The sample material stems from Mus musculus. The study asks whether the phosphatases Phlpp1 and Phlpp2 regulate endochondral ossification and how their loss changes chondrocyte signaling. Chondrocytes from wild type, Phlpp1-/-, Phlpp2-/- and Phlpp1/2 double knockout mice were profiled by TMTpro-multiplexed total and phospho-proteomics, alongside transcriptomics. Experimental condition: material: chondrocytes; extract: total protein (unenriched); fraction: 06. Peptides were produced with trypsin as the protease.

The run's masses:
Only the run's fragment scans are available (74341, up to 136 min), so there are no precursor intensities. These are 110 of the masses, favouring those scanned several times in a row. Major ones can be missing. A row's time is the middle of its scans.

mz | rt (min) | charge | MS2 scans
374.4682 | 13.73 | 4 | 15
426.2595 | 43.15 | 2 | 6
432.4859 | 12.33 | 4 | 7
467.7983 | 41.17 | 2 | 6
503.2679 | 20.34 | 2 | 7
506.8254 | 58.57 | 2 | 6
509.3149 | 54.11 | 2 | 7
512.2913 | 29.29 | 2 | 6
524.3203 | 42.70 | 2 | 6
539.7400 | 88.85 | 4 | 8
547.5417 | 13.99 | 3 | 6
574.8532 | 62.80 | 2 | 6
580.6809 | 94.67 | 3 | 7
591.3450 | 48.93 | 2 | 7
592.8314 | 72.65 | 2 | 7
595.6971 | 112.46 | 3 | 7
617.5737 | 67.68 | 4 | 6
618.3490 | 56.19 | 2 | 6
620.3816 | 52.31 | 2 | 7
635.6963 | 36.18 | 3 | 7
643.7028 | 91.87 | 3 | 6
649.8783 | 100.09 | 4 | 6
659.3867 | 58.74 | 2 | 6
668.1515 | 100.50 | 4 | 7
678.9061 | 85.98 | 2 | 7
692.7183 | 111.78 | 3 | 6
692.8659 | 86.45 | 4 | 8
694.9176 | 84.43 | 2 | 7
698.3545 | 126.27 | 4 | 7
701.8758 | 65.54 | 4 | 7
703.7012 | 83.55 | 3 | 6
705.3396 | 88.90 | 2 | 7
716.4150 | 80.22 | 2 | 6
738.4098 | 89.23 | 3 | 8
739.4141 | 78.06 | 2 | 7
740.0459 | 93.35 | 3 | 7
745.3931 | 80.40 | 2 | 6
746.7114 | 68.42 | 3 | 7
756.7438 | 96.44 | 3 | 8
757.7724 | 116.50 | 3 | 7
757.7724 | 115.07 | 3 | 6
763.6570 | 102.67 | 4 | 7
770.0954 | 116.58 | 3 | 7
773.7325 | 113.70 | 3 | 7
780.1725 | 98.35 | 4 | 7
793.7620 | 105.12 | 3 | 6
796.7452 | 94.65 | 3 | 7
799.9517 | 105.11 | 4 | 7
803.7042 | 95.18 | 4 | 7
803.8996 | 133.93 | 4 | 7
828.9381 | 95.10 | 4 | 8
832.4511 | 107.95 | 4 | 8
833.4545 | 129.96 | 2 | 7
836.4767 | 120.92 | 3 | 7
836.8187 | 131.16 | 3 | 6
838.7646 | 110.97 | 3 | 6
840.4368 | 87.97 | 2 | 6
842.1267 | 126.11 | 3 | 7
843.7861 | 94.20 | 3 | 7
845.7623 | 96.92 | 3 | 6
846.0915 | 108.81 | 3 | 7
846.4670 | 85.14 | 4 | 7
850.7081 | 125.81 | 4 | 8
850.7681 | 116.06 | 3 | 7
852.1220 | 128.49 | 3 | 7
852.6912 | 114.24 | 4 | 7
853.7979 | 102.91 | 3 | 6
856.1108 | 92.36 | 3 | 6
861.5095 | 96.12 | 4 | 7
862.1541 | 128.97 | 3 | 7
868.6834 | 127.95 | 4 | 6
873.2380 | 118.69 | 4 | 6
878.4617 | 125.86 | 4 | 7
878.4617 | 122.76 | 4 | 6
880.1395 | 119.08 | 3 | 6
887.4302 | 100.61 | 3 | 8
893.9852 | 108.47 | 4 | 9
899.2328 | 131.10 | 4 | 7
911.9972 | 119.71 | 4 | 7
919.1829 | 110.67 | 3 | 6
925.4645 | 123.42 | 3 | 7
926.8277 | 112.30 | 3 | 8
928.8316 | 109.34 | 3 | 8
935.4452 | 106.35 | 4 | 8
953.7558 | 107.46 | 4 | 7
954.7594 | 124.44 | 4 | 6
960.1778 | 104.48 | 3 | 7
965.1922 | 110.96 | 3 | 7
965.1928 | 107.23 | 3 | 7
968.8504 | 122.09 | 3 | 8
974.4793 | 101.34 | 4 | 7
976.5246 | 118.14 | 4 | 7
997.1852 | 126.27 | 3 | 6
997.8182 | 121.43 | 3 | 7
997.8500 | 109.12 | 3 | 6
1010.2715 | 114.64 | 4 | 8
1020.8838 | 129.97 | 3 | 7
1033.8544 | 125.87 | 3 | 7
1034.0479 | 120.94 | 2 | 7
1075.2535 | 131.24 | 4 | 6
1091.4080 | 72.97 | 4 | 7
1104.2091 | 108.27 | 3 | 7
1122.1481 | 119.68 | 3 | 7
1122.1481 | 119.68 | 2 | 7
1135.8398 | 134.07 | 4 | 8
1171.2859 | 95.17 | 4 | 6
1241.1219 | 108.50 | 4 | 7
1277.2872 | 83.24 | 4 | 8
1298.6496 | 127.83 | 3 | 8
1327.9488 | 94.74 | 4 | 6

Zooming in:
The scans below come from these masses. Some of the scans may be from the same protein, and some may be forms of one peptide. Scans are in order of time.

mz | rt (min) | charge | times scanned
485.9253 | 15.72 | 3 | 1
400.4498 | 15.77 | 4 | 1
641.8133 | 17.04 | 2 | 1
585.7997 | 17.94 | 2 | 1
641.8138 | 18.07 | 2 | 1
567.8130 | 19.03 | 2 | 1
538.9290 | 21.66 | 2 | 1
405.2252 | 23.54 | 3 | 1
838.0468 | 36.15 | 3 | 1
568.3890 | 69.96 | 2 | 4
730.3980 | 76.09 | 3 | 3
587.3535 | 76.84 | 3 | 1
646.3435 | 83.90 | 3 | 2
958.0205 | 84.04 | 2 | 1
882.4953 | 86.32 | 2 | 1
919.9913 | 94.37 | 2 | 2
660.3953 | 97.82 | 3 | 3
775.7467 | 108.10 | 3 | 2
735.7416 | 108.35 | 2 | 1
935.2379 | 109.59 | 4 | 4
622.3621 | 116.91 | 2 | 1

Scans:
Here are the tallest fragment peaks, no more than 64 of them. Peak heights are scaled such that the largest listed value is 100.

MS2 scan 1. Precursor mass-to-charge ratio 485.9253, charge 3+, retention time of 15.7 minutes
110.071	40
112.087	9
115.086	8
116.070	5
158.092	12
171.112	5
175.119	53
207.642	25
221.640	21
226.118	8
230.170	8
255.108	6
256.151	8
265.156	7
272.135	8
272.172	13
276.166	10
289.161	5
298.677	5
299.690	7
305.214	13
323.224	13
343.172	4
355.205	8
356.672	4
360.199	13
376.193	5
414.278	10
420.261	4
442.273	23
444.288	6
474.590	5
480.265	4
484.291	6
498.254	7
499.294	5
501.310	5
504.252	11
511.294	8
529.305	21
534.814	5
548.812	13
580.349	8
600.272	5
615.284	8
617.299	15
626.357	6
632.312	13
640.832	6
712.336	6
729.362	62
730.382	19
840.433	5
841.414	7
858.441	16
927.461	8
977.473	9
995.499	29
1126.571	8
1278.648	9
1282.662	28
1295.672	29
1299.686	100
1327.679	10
Peaks accounted for: {"y1 +R": 175.119, "y2 +N": 289.161, "y3 +S": 376.193, "y4 +Q": 504.252, "y5 +Q": 632.312, "y6 +P": 729.362, "y8 +PT": 927.461, "b1 +[+304.2071]-H": 442.273, "b1(2+)": 221.640, "b2 +S": 529.305, "b2(2+)": 265.156, "b3 +P": 626.357, "y1-17": 158.092, "y2-17": 272.135, "y5-17": 615.284, "y6-17": 712.336, "y6-17(2+)": 356.672, "b2-18": 511.294, "b2-18(2+)": 256.151, "a1": 414.278, "a2": 501.310, "int PQ": 226.118, "Imm-H": 110.071, "Imm-R-17": 112.087, "cleaved tag": 305.214}
Interpretation: [+304.2071]-HSPTPQQSNR
Match probability: 99%
Runners-up: none in contention

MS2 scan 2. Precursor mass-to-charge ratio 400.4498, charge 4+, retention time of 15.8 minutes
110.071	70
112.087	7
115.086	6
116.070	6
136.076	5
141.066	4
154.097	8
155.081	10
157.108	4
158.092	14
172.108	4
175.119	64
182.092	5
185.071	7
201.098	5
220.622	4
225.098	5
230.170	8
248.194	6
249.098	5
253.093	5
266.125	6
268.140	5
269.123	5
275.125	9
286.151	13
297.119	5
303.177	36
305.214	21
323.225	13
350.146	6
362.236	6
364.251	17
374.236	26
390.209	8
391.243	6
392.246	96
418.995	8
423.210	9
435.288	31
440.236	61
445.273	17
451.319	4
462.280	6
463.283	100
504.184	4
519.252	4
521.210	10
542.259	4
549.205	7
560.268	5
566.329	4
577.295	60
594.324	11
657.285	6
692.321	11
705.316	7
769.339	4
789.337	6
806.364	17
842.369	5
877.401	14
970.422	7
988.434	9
Peaks accounted for: {"y1 +R": 175.119, "y2 +Q": 303.177, "y3 +H": 440.236, "y3(2+)": 220.622, "y4 +H": 577.295, "y5 +D": 692.321, "y6 +N": 806.364, "y7 +A": 877.401, "b1 +[+304.2071]-S": 392.246, "b2 +A": 463.283, "b3 +M": 594.324, "y1-18": 157.108, "y1-17": 158.092, "y2-17": 286.151, "y3-17": 423.210, "y4-17": 560.268, "y6-17": 789.337, "y8-17": 988.434, "b2-18": 445.273, "a1": 364.251, "a2": 435.288, "a3": 566.329, "int DH-28": 225.098, "int DH": 253.093, "int HQ": 266.125, "int HH": 275.125, "Imm-H": 110.071, "Imm-R-17": 112.087, "cleaved tag": 305.214}
Interpretation: [+304.2071]-SAMQANDHHQR
Match probability: 99%
Runners-up: none in contention

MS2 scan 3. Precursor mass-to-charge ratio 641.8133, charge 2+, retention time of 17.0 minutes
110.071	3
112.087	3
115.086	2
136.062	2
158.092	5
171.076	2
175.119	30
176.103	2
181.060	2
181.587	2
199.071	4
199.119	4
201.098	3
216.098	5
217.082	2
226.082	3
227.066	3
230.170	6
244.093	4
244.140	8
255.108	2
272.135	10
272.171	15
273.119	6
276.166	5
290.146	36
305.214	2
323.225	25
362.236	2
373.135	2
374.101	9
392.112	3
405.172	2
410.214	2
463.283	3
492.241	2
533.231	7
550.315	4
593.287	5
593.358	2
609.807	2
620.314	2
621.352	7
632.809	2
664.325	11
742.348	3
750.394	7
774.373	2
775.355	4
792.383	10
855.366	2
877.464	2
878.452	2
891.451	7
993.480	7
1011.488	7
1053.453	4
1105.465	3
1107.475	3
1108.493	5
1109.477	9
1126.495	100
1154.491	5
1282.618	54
Peaks accounted for: {"y1 +R": 175.119, "y2 +N[+0.9840]": 290.146, "y3 +D": 405.172, "y4 +Q": 533.231, "b1 +[+304.2071]-G": 362.236, "b2 +T": 463.283, "b3 +S": 550.315, "b4 +A": 621.352, "b5 +E": 750.394, "b6 +Q": 878.452, "b7 +D": 993.480, "y1-17": 158.092, "y2-18": 272.135, "y2-17": 273.119, "a4": 593.358, "prec-18(2+)": 632.809, "prec": 1282.618, "int EQD": 373.135, "Imm-R-17": 112.087, "cleaved tag": 305.214}
Interpretation: [+304.2071]-GTSAEQDN[+0.9840]R
Match probability: 99%
Runners-up: none in contention

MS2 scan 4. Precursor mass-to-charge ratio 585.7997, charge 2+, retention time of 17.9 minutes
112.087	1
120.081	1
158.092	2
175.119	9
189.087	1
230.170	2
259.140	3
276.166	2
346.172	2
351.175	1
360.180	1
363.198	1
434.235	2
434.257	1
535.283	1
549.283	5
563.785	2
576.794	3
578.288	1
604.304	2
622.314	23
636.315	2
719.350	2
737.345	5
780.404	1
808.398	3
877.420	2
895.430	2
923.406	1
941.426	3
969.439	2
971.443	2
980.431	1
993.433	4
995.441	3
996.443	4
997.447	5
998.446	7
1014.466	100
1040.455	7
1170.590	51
Peaks accounted for: {"y1 +R": 175.119, "y2 +T": 276.166, "y3 +S": 363.198, "y4 +A": 434.235, "y5 +T": 535.283, "y6 +S": 622.314, "y7 +D": 737.345, "b1 +[+304.2071]-E": 434.257, "b2 +D": 549.283, "b3 +S": 636.315, "b5 +TA": 808.398, "b6 +S": 895.430, "y1-17": 158.092, "y2-17": 259.140, "y3-17": 346.172, "y6-18": 604.304, "b4-18": 719.350, "b6-18": 877.420, "a5": 780.404, "prec-18(2+)": 576.794, "prec": 1170.590, "Imm-R-17": 112.087}
Interpretation: [+304.2071]-EDSTASTR
Match probability: 99%
Runners-up: none in contention

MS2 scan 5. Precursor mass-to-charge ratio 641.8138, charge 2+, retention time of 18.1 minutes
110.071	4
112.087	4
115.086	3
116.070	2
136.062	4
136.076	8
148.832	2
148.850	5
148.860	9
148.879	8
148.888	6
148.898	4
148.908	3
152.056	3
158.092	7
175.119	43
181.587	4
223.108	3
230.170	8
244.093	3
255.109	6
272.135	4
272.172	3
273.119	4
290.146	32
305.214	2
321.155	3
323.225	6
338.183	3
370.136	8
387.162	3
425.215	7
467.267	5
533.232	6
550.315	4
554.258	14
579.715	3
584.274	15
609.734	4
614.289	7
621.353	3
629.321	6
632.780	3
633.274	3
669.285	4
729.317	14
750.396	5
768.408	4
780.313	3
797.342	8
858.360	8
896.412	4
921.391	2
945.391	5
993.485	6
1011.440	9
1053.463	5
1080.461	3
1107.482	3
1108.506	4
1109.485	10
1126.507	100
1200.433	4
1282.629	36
The same precursor as scan 3. Recurring here: that scan's b3, b4, b5, b7, y1, y2 and y4.
Peaks accounted for: {"y1 +R": 175.119, "y2 +N[+0.9840]": 290.146, "y4 +QD": 533.232, "y8": 921.391, "b3 +[+304.2071]-GTS": 550.315, "b4 +A": 621.353, "b5 +E": 750.396, "b7 +QD": 993.485, "b8 +N[+0.9840]": 1108.506, "y1-17": 158.092, "y2-18": 272.135, "y2-17": 273.119, "y3-18": 387.162, "Imm-R-17": 112.087, "cleaved tag": 305.214}
Interpretation: [+304.2071]-GTSAEQDN[+0.9840]R
Match probability: 99%
Runners-up: none in contention

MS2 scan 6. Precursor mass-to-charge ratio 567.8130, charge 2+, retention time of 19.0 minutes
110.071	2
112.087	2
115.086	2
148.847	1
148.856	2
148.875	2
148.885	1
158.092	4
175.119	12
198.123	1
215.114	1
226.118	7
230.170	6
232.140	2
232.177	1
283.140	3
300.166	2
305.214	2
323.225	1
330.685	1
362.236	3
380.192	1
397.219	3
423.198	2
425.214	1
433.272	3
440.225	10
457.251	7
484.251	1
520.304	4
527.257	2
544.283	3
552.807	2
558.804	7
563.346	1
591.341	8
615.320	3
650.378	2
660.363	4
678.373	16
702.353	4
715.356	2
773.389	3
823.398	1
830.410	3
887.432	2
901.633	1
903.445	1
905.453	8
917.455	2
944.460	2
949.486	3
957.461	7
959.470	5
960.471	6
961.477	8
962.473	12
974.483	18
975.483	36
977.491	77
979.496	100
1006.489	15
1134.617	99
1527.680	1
Peaks accounted for: {"y1 +R": 175.119, "y2 +G": 232.140, "y4 +PQ": 457.251, "y5 +S": 544.283, "y6 +A": 615.320, "y7 +S": 702.353, "y8 +A": 773.389, "b1 +[+304.2071]-G": 362.236, "b2 +A": 433.272, "b3 +S": 520.304, "b4 +A": 591.341, "b5 +S": 678.373, "y1-17": 158.092, "y2-17": 215.114, "y4-17": 440.225, "y5-17": 527.257, "b5-18": 660.363, "a4": 563.346, "a5": 650.378, "prec-18(2+)": 558.804, "prec": 1134.617, "Imm-R-17": 112.087, "cleaved tag": 305.214}
Interpretation: [+304.2071]-GASASPQGR
Match probability: 99%
Runners-up: none in contention

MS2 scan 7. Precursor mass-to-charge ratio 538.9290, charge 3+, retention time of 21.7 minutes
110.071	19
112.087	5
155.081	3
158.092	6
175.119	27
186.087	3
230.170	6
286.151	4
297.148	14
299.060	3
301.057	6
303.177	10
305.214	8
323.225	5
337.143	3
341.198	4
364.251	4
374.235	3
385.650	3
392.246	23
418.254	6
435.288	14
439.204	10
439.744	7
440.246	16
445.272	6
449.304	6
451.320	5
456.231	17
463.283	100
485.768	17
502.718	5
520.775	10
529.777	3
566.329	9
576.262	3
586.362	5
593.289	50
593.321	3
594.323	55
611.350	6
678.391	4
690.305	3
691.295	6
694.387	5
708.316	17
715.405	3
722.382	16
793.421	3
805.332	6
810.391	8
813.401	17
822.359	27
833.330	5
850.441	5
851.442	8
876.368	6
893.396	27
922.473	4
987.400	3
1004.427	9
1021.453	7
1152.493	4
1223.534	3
Relative to scan 2, the neutral mass is about 16.00 Da heavier. Shared peaks include that scan's b1, b2, b3, y1 and y2. Moved by the same mass: that scan's y3 to 456.231, y4 to 593.289, y5 to 708.316, y6 to 822.359, y7 to 893.396.
Peaks accounted for: {"y1 +R": 175.119, "y2 +Q": 303.177, "y3 +H[+15.9949]": 456.231, "y4 +H": 593.289, "y4(2+)": 297.148, "y5 +D": 708.316, "y6 +N": 822.359, "y7 +A": 893.396, "y8 +Q": 1021.453, "y9 +M": 1152.493, "y10 +A": 1223.534, "b1 +[+304.2071]-S": 392.246, "b2 +A": 463.283, "b3 +M": 594.323, "b4 +Q": 722.382, "b5 +A": 793.421, "y1-17": 158.092, "y2-17": 286.151, "y3-17": 439.204, "y4-17": 576.262, "y5-18": 690.305, "y5-17": 691.295, "y6-17": 805.332, "y7-17": 876.368, "y8-17": 1004.427, "y8-17(2+)": 502.718, "b2-18": 445.272, "a1": 364.251, "a2": 435.288, "a3": 566.329, "a4": 694.387, "int AN": 186.087, "Imm-H": 110.071, "Imm-R-17": 112.087, "cleaved tag": 305.214}
Interpretation: [+304.2071]-SAMQANDHH[+15.9949]QR
Match probability: 98%
Runners-up: none in contention

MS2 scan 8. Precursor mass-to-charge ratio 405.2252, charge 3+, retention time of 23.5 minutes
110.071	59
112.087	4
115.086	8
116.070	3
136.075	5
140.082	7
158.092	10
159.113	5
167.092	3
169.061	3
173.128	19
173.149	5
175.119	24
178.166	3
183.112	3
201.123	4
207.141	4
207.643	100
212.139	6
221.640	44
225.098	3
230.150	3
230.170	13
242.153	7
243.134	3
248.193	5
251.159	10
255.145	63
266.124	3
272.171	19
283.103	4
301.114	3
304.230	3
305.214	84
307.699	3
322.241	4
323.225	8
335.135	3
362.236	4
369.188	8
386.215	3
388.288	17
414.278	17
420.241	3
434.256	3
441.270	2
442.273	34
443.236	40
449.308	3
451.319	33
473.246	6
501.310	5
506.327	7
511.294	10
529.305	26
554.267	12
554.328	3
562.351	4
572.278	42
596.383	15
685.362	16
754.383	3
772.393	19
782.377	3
Peaks accounted for: {"y1 +R": 175.119, "y2 +P": 272.171, "y3 +N": 386.215, "y4 +G": 443.236, "y5 +E": 572.278, "y6 +L": 685.362, "y7 +S": 772.393, "b1 +[+304.2071]-H": 442.273, "b1(2+)": 221.640, "b2 +S": 529.305, "y1-17": 158.092, "y2-17": 255.145, "y3-17": 369.188, "y5-18": 554.267, "y7-18": 754.383, "b2-18": 511.294, "a1": 414.278, "a2": 501.310, "int SL-28": 173.128, "int SL-18": 183.112, "int SL": 201.123, "int LE": 243.134, "int EGN-18": 283.103, "int EGN": 301.114, "Imm-H": 110.071, "Imm-R-17": 112.087, "cleaved tag": 305.214}
Interpretation: [+304.2071]-HSLEGNPR
Match probability: 99%
Runners-up: none in contention

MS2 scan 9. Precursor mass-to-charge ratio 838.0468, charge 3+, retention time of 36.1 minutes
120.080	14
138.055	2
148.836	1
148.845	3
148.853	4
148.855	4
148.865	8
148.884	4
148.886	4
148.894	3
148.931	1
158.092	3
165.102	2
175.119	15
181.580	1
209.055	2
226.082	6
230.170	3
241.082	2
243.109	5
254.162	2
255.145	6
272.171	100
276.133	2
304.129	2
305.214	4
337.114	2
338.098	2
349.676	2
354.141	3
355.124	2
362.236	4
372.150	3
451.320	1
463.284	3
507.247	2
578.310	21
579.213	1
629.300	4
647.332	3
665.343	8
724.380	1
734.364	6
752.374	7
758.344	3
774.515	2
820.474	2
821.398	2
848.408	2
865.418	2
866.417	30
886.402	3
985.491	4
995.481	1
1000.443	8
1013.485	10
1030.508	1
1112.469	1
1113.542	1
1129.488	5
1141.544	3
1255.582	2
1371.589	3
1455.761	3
Peaks accounted for: {"y1 +R": 175.119, "y2 +P": 272.171, "y5 +NQD": 629.300, "y6 +E": 758.344, "y7 +Q": 886.402, "y8 +N": 1000.443, "y9 +E": 1129.488, "y11 +NQ": 1371.589, "b1 +[+304.2071]-G": 362.236, "b2 +T": 463.284, "b3 +D": 578.310, "b4 +S": 665.343, "b5 +S": 752.374, "b6 +N": 866.417, "b7 +F": 1013.485, "b8 +Q": 1141.544, "b9 +N": 1255.582, "y1-17": 158.092, "y2-18": 254.162, "y2-17": 255.145, "y9-17": 1112.469, "b4-18": 647.332, "b5-18": 734.364, "b6-18": 848.408, "b7-18": 995.481, "a5": 724.380, "a7": 985.491, "a8": 1113.542, "int QN": 243.109, "int FQ": 276.133, "int NQE-18": 354.141, "int NQE": 372.150, "Imm-F": 120.080, "cleaved tag": 305.214}
Interpretation: [+304.2071]-GTDSSNFQNQENQENQDPR
Match probability: 99%
Runners-up: none in contention

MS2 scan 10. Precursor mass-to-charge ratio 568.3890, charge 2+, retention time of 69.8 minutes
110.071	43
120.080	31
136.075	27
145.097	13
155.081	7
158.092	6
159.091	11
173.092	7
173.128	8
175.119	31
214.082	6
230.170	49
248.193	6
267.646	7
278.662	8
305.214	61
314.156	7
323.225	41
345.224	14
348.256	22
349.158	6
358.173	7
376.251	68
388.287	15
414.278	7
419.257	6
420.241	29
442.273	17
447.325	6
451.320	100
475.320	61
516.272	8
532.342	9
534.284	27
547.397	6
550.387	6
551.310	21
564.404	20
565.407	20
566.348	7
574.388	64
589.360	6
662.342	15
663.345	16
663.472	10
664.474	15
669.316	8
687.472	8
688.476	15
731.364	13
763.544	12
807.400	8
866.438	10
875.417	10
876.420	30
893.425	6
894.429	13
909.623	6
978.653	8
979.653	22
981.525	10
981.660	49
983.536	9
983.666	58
Peaks accounted for: none
Interpretation: unidentified

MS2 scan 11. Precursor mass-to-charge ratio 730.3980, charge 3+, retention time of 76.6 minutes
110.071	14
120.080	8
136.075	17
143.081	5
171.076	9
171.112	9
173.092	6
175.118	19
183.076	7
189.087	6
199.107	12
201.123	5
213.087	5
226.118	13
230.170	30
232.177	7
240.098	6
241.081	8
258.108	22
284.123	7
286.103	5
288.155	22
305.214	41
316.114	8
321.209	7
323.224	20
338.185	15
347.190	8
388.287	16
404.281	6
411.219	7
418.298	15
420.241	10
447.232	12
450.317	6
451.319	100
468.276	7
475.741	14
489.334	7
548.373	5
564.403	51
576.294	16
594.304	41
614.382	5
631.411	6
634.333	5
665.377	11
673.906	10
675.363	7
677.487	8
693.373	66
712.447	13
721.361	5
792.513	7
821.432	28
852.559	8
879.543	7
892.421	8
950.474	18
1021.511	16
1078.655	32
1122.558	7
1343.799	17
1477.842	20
Peaks accounted for: {"y1 +K[+304.2071]": 451.319, "y2 +L": 564.403, "y3 +I": 677.487, "y4 +D": 792.513, "y5 +S": 879.543, "b1 +[+304.2071]-D": 420.241, "b3 +SS": 594.304, "b4 +V": 693.373, "b5 +Q": 821.432, "b6 +E": 950.474, "b7 +A": 1021.511, "b8 +T": 1122.558, "b3-18": 576.294, "b4-18": 675.363, "a4": 665.377, "cleaved tag": 305.214}
Interpretation: [+304.2071]-DSSVQEATSTSDILK[+304.2071]
Match probability: 99%
Runners-up: none in contention

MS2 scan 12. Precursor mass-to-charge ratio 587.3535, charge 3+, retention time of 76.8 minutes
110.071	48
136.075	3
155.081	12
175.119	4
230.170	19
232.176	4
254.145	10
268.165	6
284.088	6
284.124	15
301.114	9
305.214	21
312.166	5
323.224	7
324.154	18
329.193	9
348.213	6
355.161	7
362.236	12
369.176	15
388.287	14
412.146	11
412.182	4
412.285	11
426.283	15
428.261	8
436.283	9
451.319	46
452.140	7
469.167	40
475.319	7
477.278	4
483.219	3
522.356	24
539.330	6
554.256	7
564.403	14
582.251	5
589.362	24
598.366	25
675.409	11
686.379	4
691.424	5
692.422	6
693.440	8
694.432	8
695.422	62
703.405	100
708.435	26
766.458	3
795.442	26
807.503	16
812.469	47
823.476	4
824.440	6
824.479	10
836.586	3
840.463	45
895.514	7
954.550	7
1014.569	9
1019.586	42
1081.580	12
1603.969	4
Peaks accounted for: {"y1 +K[+304.2071]": 451.319, "y2 +A": 522.356, "y3 +W": 708.435, "y4 +V": 807.503, "b1 +[+304.2071]-G": 362.236, "b2 +L": 475.319, "b3 +N": 589.362, "b4 +N": 703.405, "b5 +H": 840.463, "b6(2+) +L": 477.278, "b4-17": 686.379, "a4": 675.409, "a5": 812.469, "Imm-H": 110.071, "cleaved tag": 305.214}
Interpretation: [+304.2071]-GLNNHLVWAK[+304.2071]
Match probability: 99%
Runners-up: none in contention

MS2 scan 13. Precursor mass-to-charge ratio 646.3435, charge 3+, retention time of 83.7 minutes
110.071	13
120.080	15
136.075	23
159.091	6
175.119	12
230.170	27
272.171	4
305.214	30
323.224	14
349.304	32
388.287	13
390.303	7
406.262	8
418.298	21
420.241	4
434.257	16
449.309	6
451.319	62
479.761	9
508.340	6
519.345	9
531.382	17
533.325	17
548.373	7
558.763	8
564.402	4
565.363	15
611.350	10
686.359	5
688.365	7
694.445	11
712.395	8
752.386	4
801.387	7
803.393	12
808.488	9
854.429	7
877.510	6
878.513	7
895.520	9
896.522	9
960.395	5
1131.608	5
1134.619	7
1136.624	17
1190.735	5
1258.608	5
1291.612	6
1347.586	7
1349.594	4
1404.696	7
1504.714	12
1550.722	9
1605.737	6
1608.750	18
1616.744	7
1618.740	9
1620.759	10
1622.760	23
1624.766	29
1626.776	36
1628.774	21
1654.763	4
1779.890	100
Peaks accounted for: {"y1 +K[+304.2071]": 451.319, "y5(2+)": 479.761, "y8 +SMD": 1291.612, "y9 +L": 1404.696, "y10(2+) +V": 752.386, "b1 +[+304.2071]-E": 434.257, "b2 +V": 533.325, "a1": 406.262, "cleaved tag": 305.214}
Interpretation: [+304.2071]-EVLSMDDEIQK[+304.2071], carrying a sodium ion in place of a proton (+21.982 Da) at an undetermined site
Match probability: 40%
Runners-up: none in contention

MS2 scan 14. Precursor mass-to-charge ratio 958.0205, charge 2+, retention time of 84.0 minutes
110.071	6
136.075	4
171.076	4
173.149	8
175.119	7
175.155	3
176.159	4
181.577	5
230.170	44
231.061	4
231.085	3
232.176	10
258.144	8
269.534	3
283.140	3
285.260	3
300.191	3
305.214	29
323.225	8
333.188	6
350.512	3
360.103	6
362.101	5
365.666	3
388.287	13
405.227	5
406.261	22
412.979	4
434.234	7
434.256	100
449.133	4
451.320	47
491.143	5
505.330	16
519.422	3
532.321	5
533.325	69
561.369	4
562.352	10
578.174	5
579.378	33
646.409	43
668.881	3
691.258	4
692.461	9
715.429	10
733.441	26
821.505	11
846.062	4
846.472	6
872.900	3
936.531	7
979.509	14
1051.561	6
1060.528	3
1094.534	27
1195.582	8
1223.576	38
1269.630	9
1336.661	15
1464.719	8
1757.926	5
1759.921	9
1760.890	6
Peaks accounted for: {"y1 +K[+304.2071]": 451.320, "y2 +Q": 579.378, "y3 +I": 692.461, "y4 +E": 821.505, "y5 +D": 936.531, "y6 +D": 1051.561, "y8 +SM": 1269.630, "b1 +[+304.2071]-E": 434.256, "b2 +V": 533.325, "b3 +L": 646.409, "b4 +S": 733.441, "b6 +MD": 979.509, "b7 +D": 1094.534, "b8 +E": 1223.576, "b9 +I": 1336.661, "b10 +Q": 1464.719, "y2-18": 561.369, "y2-17": 562.352, "b4-18": 715.429, "b5-18": 846.472, "a1": 406.261, "a2": 505.330, "a8": 1195.582, "int DD": 231.061, "int VLS": 300.191, "int DDE": 360.103, "int MDD": 362.101, "int SMDD": 449.133, "int MDDE": 491.143, "cleaved tag": 305.214}
Interpretation: [+304.2071]-EVLSMDDEIQK[+304.2071]
Match probability: 99%
Runners-up: none in contention

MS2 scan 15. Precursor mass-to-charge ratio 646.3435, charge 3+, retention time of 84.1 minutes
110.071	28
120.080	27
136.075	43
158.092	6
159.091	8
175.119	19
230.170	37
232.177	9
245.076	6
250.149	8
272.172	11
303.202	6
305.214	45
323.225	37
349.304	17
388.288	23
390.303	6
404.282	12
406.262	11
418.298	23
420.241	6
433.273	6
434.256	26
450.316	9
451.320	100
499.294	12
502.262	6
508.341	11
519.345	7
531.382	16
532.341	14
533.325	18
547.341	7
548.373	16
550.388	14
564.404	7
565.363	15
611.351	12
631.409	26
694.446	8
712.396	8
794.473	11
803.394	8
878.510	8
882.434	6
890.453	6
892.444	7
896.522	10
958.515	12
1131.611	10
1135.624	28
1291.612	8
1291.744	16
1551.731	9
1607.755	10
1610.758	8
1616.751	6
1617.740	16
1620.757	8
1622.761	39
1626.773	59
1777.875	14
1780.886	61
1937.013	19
Against scan 14, this peptide measures about 21.98 Da heavier. Recurring here: that scan's b1, b2 and y1. Shifted by that mass: that scan's y5 to 958.515, y8 to 1291.612.
Peaks accounted for: {"y1 +K[+304.2071]": 451.320, "y5": 958.515, "y8 +SMD": 1291.612, "b1 +[+304.2071]-E": 434.256, "b2 +V": 533.325, "a1": 406.262, "prec": 1937.013, "cleaved tag": 305.214}
Interpretation: [+304.2071]-EVLSMDDEIQK[+304.2071] with a sodium ion in place of a proton (+21.982 Da) (unlocalised)
Match probability: 85%
Runners-up: none in contention

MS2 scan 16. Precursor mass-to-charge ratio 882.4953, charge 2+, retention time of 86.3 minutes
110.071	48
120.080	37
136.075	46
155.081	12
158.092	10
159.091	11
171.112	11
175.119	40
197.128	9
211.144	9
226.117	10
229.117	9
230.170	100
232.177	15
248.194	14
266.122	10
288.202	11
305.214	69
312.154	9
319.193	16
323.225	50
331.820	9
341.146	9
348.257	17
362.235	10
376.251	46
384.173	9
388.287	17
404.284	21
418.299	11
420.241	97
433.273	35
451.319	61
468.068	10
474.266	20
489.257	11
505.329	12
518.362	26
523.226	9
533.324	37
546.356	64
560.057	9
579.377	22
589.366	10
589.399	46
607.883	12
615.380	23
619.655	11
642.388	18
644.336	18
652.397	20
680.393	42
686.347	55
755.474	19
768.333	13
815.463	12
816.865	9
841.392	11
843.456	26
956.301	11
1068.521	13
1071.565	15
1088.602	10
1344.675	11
Peaks accounted for: {"y1 +K[+304.2071]": 451.319, "y2 +Q": 579.377, "b1 +[+304.2071]-D": 420.241, "b2 +I": 533.324, "b3 +F": 680.393, "b4 +Y": 843.456, "b6 +VE": 1071.565, "a2": 505.329, "a3": 652.397, "a4": 815.463, "Imm-F": 120.080, "Imm-Y": 136.075, "cleaved tag": 305.214}
Interpretation: [+304.2071]-DIFYVENQK[+304.2071]
Match probability: 99%
Runners-up: none in contention

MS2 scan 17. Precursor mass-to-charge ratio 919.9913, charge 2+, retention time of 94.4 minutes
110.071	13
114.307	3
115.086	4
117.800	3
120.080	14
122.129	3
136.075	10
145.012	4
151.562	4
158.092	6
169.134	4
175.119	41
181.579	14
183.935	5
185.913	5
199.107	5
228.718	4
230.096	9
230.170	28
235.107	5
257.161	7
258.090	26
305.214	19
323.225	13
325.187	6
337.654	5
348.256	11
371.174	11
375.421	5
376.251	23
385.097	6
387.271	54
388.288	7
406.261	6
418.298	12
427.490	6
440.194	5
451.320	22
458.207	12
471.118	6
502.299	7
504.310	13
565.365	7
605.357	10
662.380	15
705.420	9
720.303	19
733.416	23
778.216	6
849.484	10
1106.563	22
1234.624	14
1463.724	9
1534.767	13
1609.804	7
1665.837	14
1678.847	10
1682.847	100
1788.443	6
Peaks accounted for: {"y1 +R": 175.119, "y3 +IV": 387.271, "y4 +D": 502.299, "y7 +LSF": 849.484, "y9 +PC[+57.0215]": 1106.563, "y11 +GA": 1234.624, "y13 +QT": 1463.724, "b1 +[+304.2071]-A": 376.251, "b2 +Q": 504.310, "b3 +T": 605.357, "b4 +G": 662.380, "b5 +A": 733.416, "y1-17": 158.092, "y2-17": 257.161, "a1": 348.256, "a5": 705.420, "int PC[+57.0215]L": 371.174, "int PC[+57.0215]LS": 458.207, "int PC[+57.0215]LSFD": 720.303, "Imm-F": 120.080, "cleaved tag": 305.214}
Interpretation: [+304.2071]-AQTGAPC[+57.0215]LSFDIVR
Match probability: 99%
Runners-up: none in contention

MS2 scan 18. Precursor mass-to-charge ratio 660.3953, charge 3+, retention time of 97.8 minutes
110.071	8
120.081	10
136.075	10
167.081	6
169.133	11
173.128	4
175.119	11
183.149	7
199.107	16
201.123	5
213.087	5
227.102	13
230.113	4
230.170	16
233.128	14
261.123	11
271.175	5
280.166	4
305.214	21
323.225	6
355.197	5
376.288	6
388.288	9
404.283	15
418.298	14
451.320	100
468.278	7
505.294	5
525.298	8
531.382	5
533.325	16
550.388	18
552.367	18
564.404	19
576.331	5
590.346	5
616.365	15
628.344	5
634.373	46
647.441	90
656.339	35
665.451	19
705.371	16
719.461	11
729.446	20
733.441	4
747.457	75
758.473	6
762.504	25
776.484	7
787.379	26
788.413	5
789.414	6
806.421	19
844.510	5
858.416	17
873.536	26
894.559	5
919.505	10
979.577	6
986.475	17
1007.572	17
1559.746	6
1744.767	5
Peaks accounted for: {"y1 +K[+304.2071]": 451.320, "y2 +V": 550.388, "y3 +P": 647.441, "y4 +E": 776.484, "y5 +P": 873.536, "b1 +[+304.2071]-V": 404.283, "b2 +E": 533.325, "b3 +T": 634.373, "b4 +L": 747.457, "b5 +P": 844.510, "b6 +Y": 1007.572, "y4-18": 758.473, "b3-18": 616.365, "b4-18": 729.446, "a1": 376.288, "a4": 719.461, "a6": 979.577, "int PE-28": 199.107, "int PE": 227.102, "int PY-28": 233.128, "int PY": 261.123, "Imm-Y": 136.075, "cleaved tag": 305.214}
Interpretation: [+304.2071]-VETLPYVPEPVK[+304.2071]
Match probability: 99%
Runners-up: none in contention

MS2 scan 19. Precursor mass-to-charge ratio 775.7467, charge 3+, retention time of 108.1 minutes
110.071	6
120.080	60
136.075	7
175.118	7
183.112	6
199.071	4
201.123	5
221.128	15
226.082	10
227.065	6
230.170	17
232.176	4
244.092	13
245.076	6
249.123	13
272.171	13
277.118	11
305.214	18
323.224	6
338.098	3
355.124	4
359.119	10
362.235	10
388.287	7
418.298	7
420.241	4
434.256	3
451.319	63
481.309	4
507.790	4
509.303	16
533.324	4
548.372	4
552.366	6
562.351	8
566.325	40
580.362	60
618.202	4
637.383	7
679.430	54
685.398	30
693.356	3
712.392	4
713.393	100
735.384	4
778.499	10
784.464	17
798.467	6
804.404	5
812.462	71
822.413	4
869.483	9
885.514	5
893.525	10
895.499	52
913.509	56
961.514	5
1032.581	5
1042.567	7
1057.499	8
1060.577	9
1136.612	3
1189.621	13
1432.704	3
Peaks accounted for: {"y1 +K[+304.2071]": 451.319, "y2 +E": 580.362, "y3 +V": 679.430, "y4 +V": 778.499, "y5 +D": 893.525, "y7 +NE": 1136.612, "b1 +[+304.2071]-G": 362.235, "b2 +F": 509.303, "b3 +G": 566.325, "b4 +F": 713.393, "b5 +V": 812.462, "b6 +T": 913.509, "b7 +F": 1060.577, "b8 +E": 1189.621, "b10 +NE": 1432.704, "y2-18": 562.351, "b6-18": 895.499, "b7-18": 1042.567, "a2": 481.309, "a4": 685.398, "a5": 784.464, "a6": 885.514, "a7": 1032.581, "int VT-18": 183.112, "int VT": 201.123, "int TF-28": 221.128, "int EN-18": 226.082, "int ED-18": 227.065, "int EN": 244.092, "int ED": 245.076, "int TF": 249.123, "int FE": 277.118, "int NED": 359.119, "Imm-F": 120.080, "cleaved tag": 305.214}
Interpretation: [+304.2071]-GFGFVTFENEDVVEK[+304.2071]
Match probability: 99%
Runners-up: none in contention

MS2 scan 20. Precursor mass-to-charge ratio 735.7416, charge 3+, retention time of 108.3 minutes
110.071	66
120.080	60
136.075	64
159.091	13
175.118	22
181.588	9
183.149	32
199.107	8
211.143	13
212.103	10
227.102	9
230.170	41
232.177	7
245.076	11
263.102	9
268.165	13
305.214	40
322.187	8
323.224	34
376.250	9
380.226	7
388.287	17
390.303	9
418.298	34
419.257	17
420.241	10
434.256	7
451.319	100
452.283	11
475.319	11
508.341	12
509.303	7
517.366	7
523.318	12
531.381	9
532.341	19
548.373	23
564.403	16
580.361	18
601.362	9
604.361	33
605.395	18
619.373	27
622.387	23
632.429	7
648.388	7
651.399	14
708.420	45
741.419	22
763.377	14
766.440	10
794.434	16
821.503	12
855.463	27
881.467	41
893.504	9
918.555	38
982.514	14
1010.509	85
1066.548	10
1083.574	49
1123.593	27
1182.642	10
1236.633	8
Peaks accounted for: {"y1 +K[+304.2071]": 451.319, "y2 +E": 580.361, "y3 +A": 651.399, "y4 +G": 708.420, "y5 +L": 821.503, "y6 +P": 918.555, "b1 +[+304.2071]-N": 419.257, "b2 +L": 532.341, "b3 +S": 619.373, "b4 +F": 766.440, "b5 +D": 881.467, "b6 +E": 1010.509, "b7 +L": 1123.593, "b3-18": 601.362, "a6": 982.514, "int PL-28": 183.149, "int PL": 211.143, "int DE": 245.076, "int FD": 263.102, "int PLG": 268.165, "Imm-F": 120.080, "Imm-Y": 136.075, "cleaved tag": 305.214}
Interpretation: [+304.2071]-NLSFDELYPLGAEK[+304.2071] as its M+1 isotope
Match probability: 99%
Runners-up: none in contention

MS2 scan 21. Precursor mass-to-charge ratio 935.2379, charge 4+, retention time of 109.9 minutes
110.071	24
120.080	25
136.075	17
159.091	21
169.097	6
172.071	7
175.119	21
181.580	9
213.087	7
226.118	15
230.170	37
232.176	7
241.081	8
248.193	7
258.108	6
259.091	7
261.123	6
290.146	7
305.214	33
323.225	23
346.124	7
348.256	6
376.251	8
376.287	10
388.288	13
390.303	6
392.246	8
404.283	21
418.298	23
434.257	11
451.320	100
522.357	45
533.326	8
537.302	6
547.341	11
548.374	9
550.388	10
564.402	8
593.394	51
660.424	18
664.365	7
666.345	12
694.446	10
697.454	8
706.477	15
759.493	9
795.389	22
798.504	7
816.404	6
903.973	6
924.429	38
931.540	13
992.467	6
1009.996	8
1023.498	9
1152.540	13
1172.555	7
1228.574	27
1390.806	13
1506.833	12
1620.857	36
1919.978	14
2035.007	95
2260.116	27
Peaks accounted for: {"y1 +K[+304.2071]": 451.320, "y2 +A": 522.357, "y3 +A": 593.394, "y4 +I": 706.477, "b1 +[+304.2071]-V": 404.283, "b2 +E": 533.326, "b3 +M": 664.365, "b6 +FFK[+304.2071]": 1390.806, "b8 +DD": 1620.857, "b11 +ANN": 1919.978, "b12 +D": 2035.007, "b14 +PQ": 2260.116, "a1": 376.287, "int DP": 213.087, "int PQ": 226.118, "int EE-18": 241.081, "int EQ": 258.108, "int EE": 259.091, "int SEE": 346.124, "Imm-F": 120.080, "Imm-W": 159.091, "cleaved tag": 305.214}
Interpretation: [+304.2071]-VEMFFK[+304.2071]DDANNDPQWSEEQLIAAK[+304.2071]
Match probability: 99%
Runners-up: none in contention

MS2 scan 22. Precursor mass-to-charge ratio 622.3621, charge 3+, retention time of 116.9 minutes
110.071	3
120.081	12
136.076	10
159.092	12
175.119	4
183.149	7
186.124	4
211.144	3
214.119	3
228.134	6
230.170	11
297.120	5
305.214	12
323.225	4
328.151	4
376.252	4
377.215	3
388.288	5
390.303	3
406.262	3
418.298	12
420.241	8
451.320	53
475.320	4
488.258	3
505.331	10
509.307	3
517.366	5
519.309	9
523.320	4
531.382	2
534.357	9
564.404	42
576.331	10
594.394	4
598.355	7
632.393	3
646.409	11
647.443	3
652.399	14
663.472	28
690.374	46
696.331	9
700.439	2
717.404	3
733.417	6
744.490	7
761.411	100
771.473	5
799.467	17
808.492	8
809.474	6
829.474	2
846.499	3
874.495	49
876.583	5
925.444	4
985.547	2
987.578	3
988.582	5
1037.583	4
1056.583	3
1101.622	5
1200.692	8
Peaks accounted for: none
Interpretation: unidentified

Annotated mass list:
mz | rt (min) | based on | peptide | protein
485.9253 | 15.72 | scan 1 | [+304.2071]-HSPTPQQSNR | Srrm1
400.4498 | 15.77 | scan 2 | [+304.2071]-SAMQANDHHQR | Slc7a2
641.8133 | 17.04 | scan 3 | [+304.2071]-GTSAEQDN[+0.9840]R | Srrm1
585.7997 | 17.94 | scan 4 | [+304.2071]-EDSTASTR | Ahctf1
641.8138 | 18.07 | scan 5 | [+304.2071]-GTSAEQDN[+0.9840]R | Srrm1
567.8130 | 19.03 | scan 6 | [+304.2071]-GASASPQGR | Srrm1
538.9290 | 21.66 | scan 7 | [+304.2071]-SAMQANDHH[+15.9949]QR | Slc7a2
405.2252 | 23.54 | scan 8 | [+304.2071]-HSLEGNPR | Slc7a2
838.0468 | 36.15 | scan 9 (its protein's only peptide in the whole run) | [+304.2071]-GTDSSNFQNQENQENQDPR | Nusap1 (rests on one peptide)
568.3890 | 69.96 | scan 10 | no label | -
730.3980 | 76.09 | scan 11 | [+304.2071]-DSSVQEATSTSDILK[+304.2071] | Srrm1
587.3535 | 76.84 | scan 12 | [+304.2071]-GLNNHLVWAK[+304.2071] | Paics
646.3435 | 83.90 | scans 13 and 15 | [+304.2071]-EVLSMDDEIQK[+304.2071] with a sodium ion in place of a proton (+21.982 Da) (unlocalised) | Gfpt1
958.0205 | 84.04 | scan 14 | [+304.2071]-EVLSMDDEIQK[+304.2071] | Gfpt1
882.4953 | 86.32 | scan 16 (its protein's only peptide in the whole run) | [+304.2071]-DIFYVENQK[+304.2071] | Phax (rests on one peptide)
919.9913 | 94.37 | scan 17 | [+304.2071]-AQTGAPC[+57.0215]LSFDIVR | Grwd1
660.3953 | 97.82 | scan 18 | [+304.2071]-VETLPYVPEPVK[+304.2071] | Ahctf1
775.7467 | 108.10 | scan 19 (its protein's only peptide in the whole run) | [+304.2071]-GFGFVTFENEDVVEK[+304.2071] | Msi2 (rests on one peptide)
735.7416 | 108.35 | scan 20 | [+304.2071]-NLSFDELYPLGAEK[+304.2071] as its M+1 isotope | Ahctf1
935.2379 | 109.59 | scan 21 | [+304.2071]-VEMFFK[+304.2071]DDANNDPQWSEEQLIAAK[+304.2071] | Paics
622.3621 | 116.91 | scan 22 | no label | -

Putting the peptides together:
- Scans 1, 3, 5, 6 and 11: 4 peptides of Serine/arginine repetitive matrix protein 1 (Srrm1, Q52KI8). These scans cover residues 8-16, 232-246, 411-420 and 721-729 of its 946 residues.
- Scans 2, 7 and 8: 2 peptides of Cationic amino acid transporter 2 (Slc7a2, P18581). These scans cover residues 604-611 and 632-642 of its 657 residues.
- Scans 4, 18 and 20: 3 peptides of Protein ELYS (Ahctf1, Q8CJF7). These scans cover residues 1316-1323, 1539-1552 and 1650-1661 of its 2243 residues.
- Scans 12 and 21: 2 peptides of Bifunctional phosphoribosylaminoimidazole carboxylase/phosphoribosylaminoimidazole succinocarboxamide synthetase (Paics, Q9DCL9). These scans cover residues 126-149 and 392-401 of its 425 residues.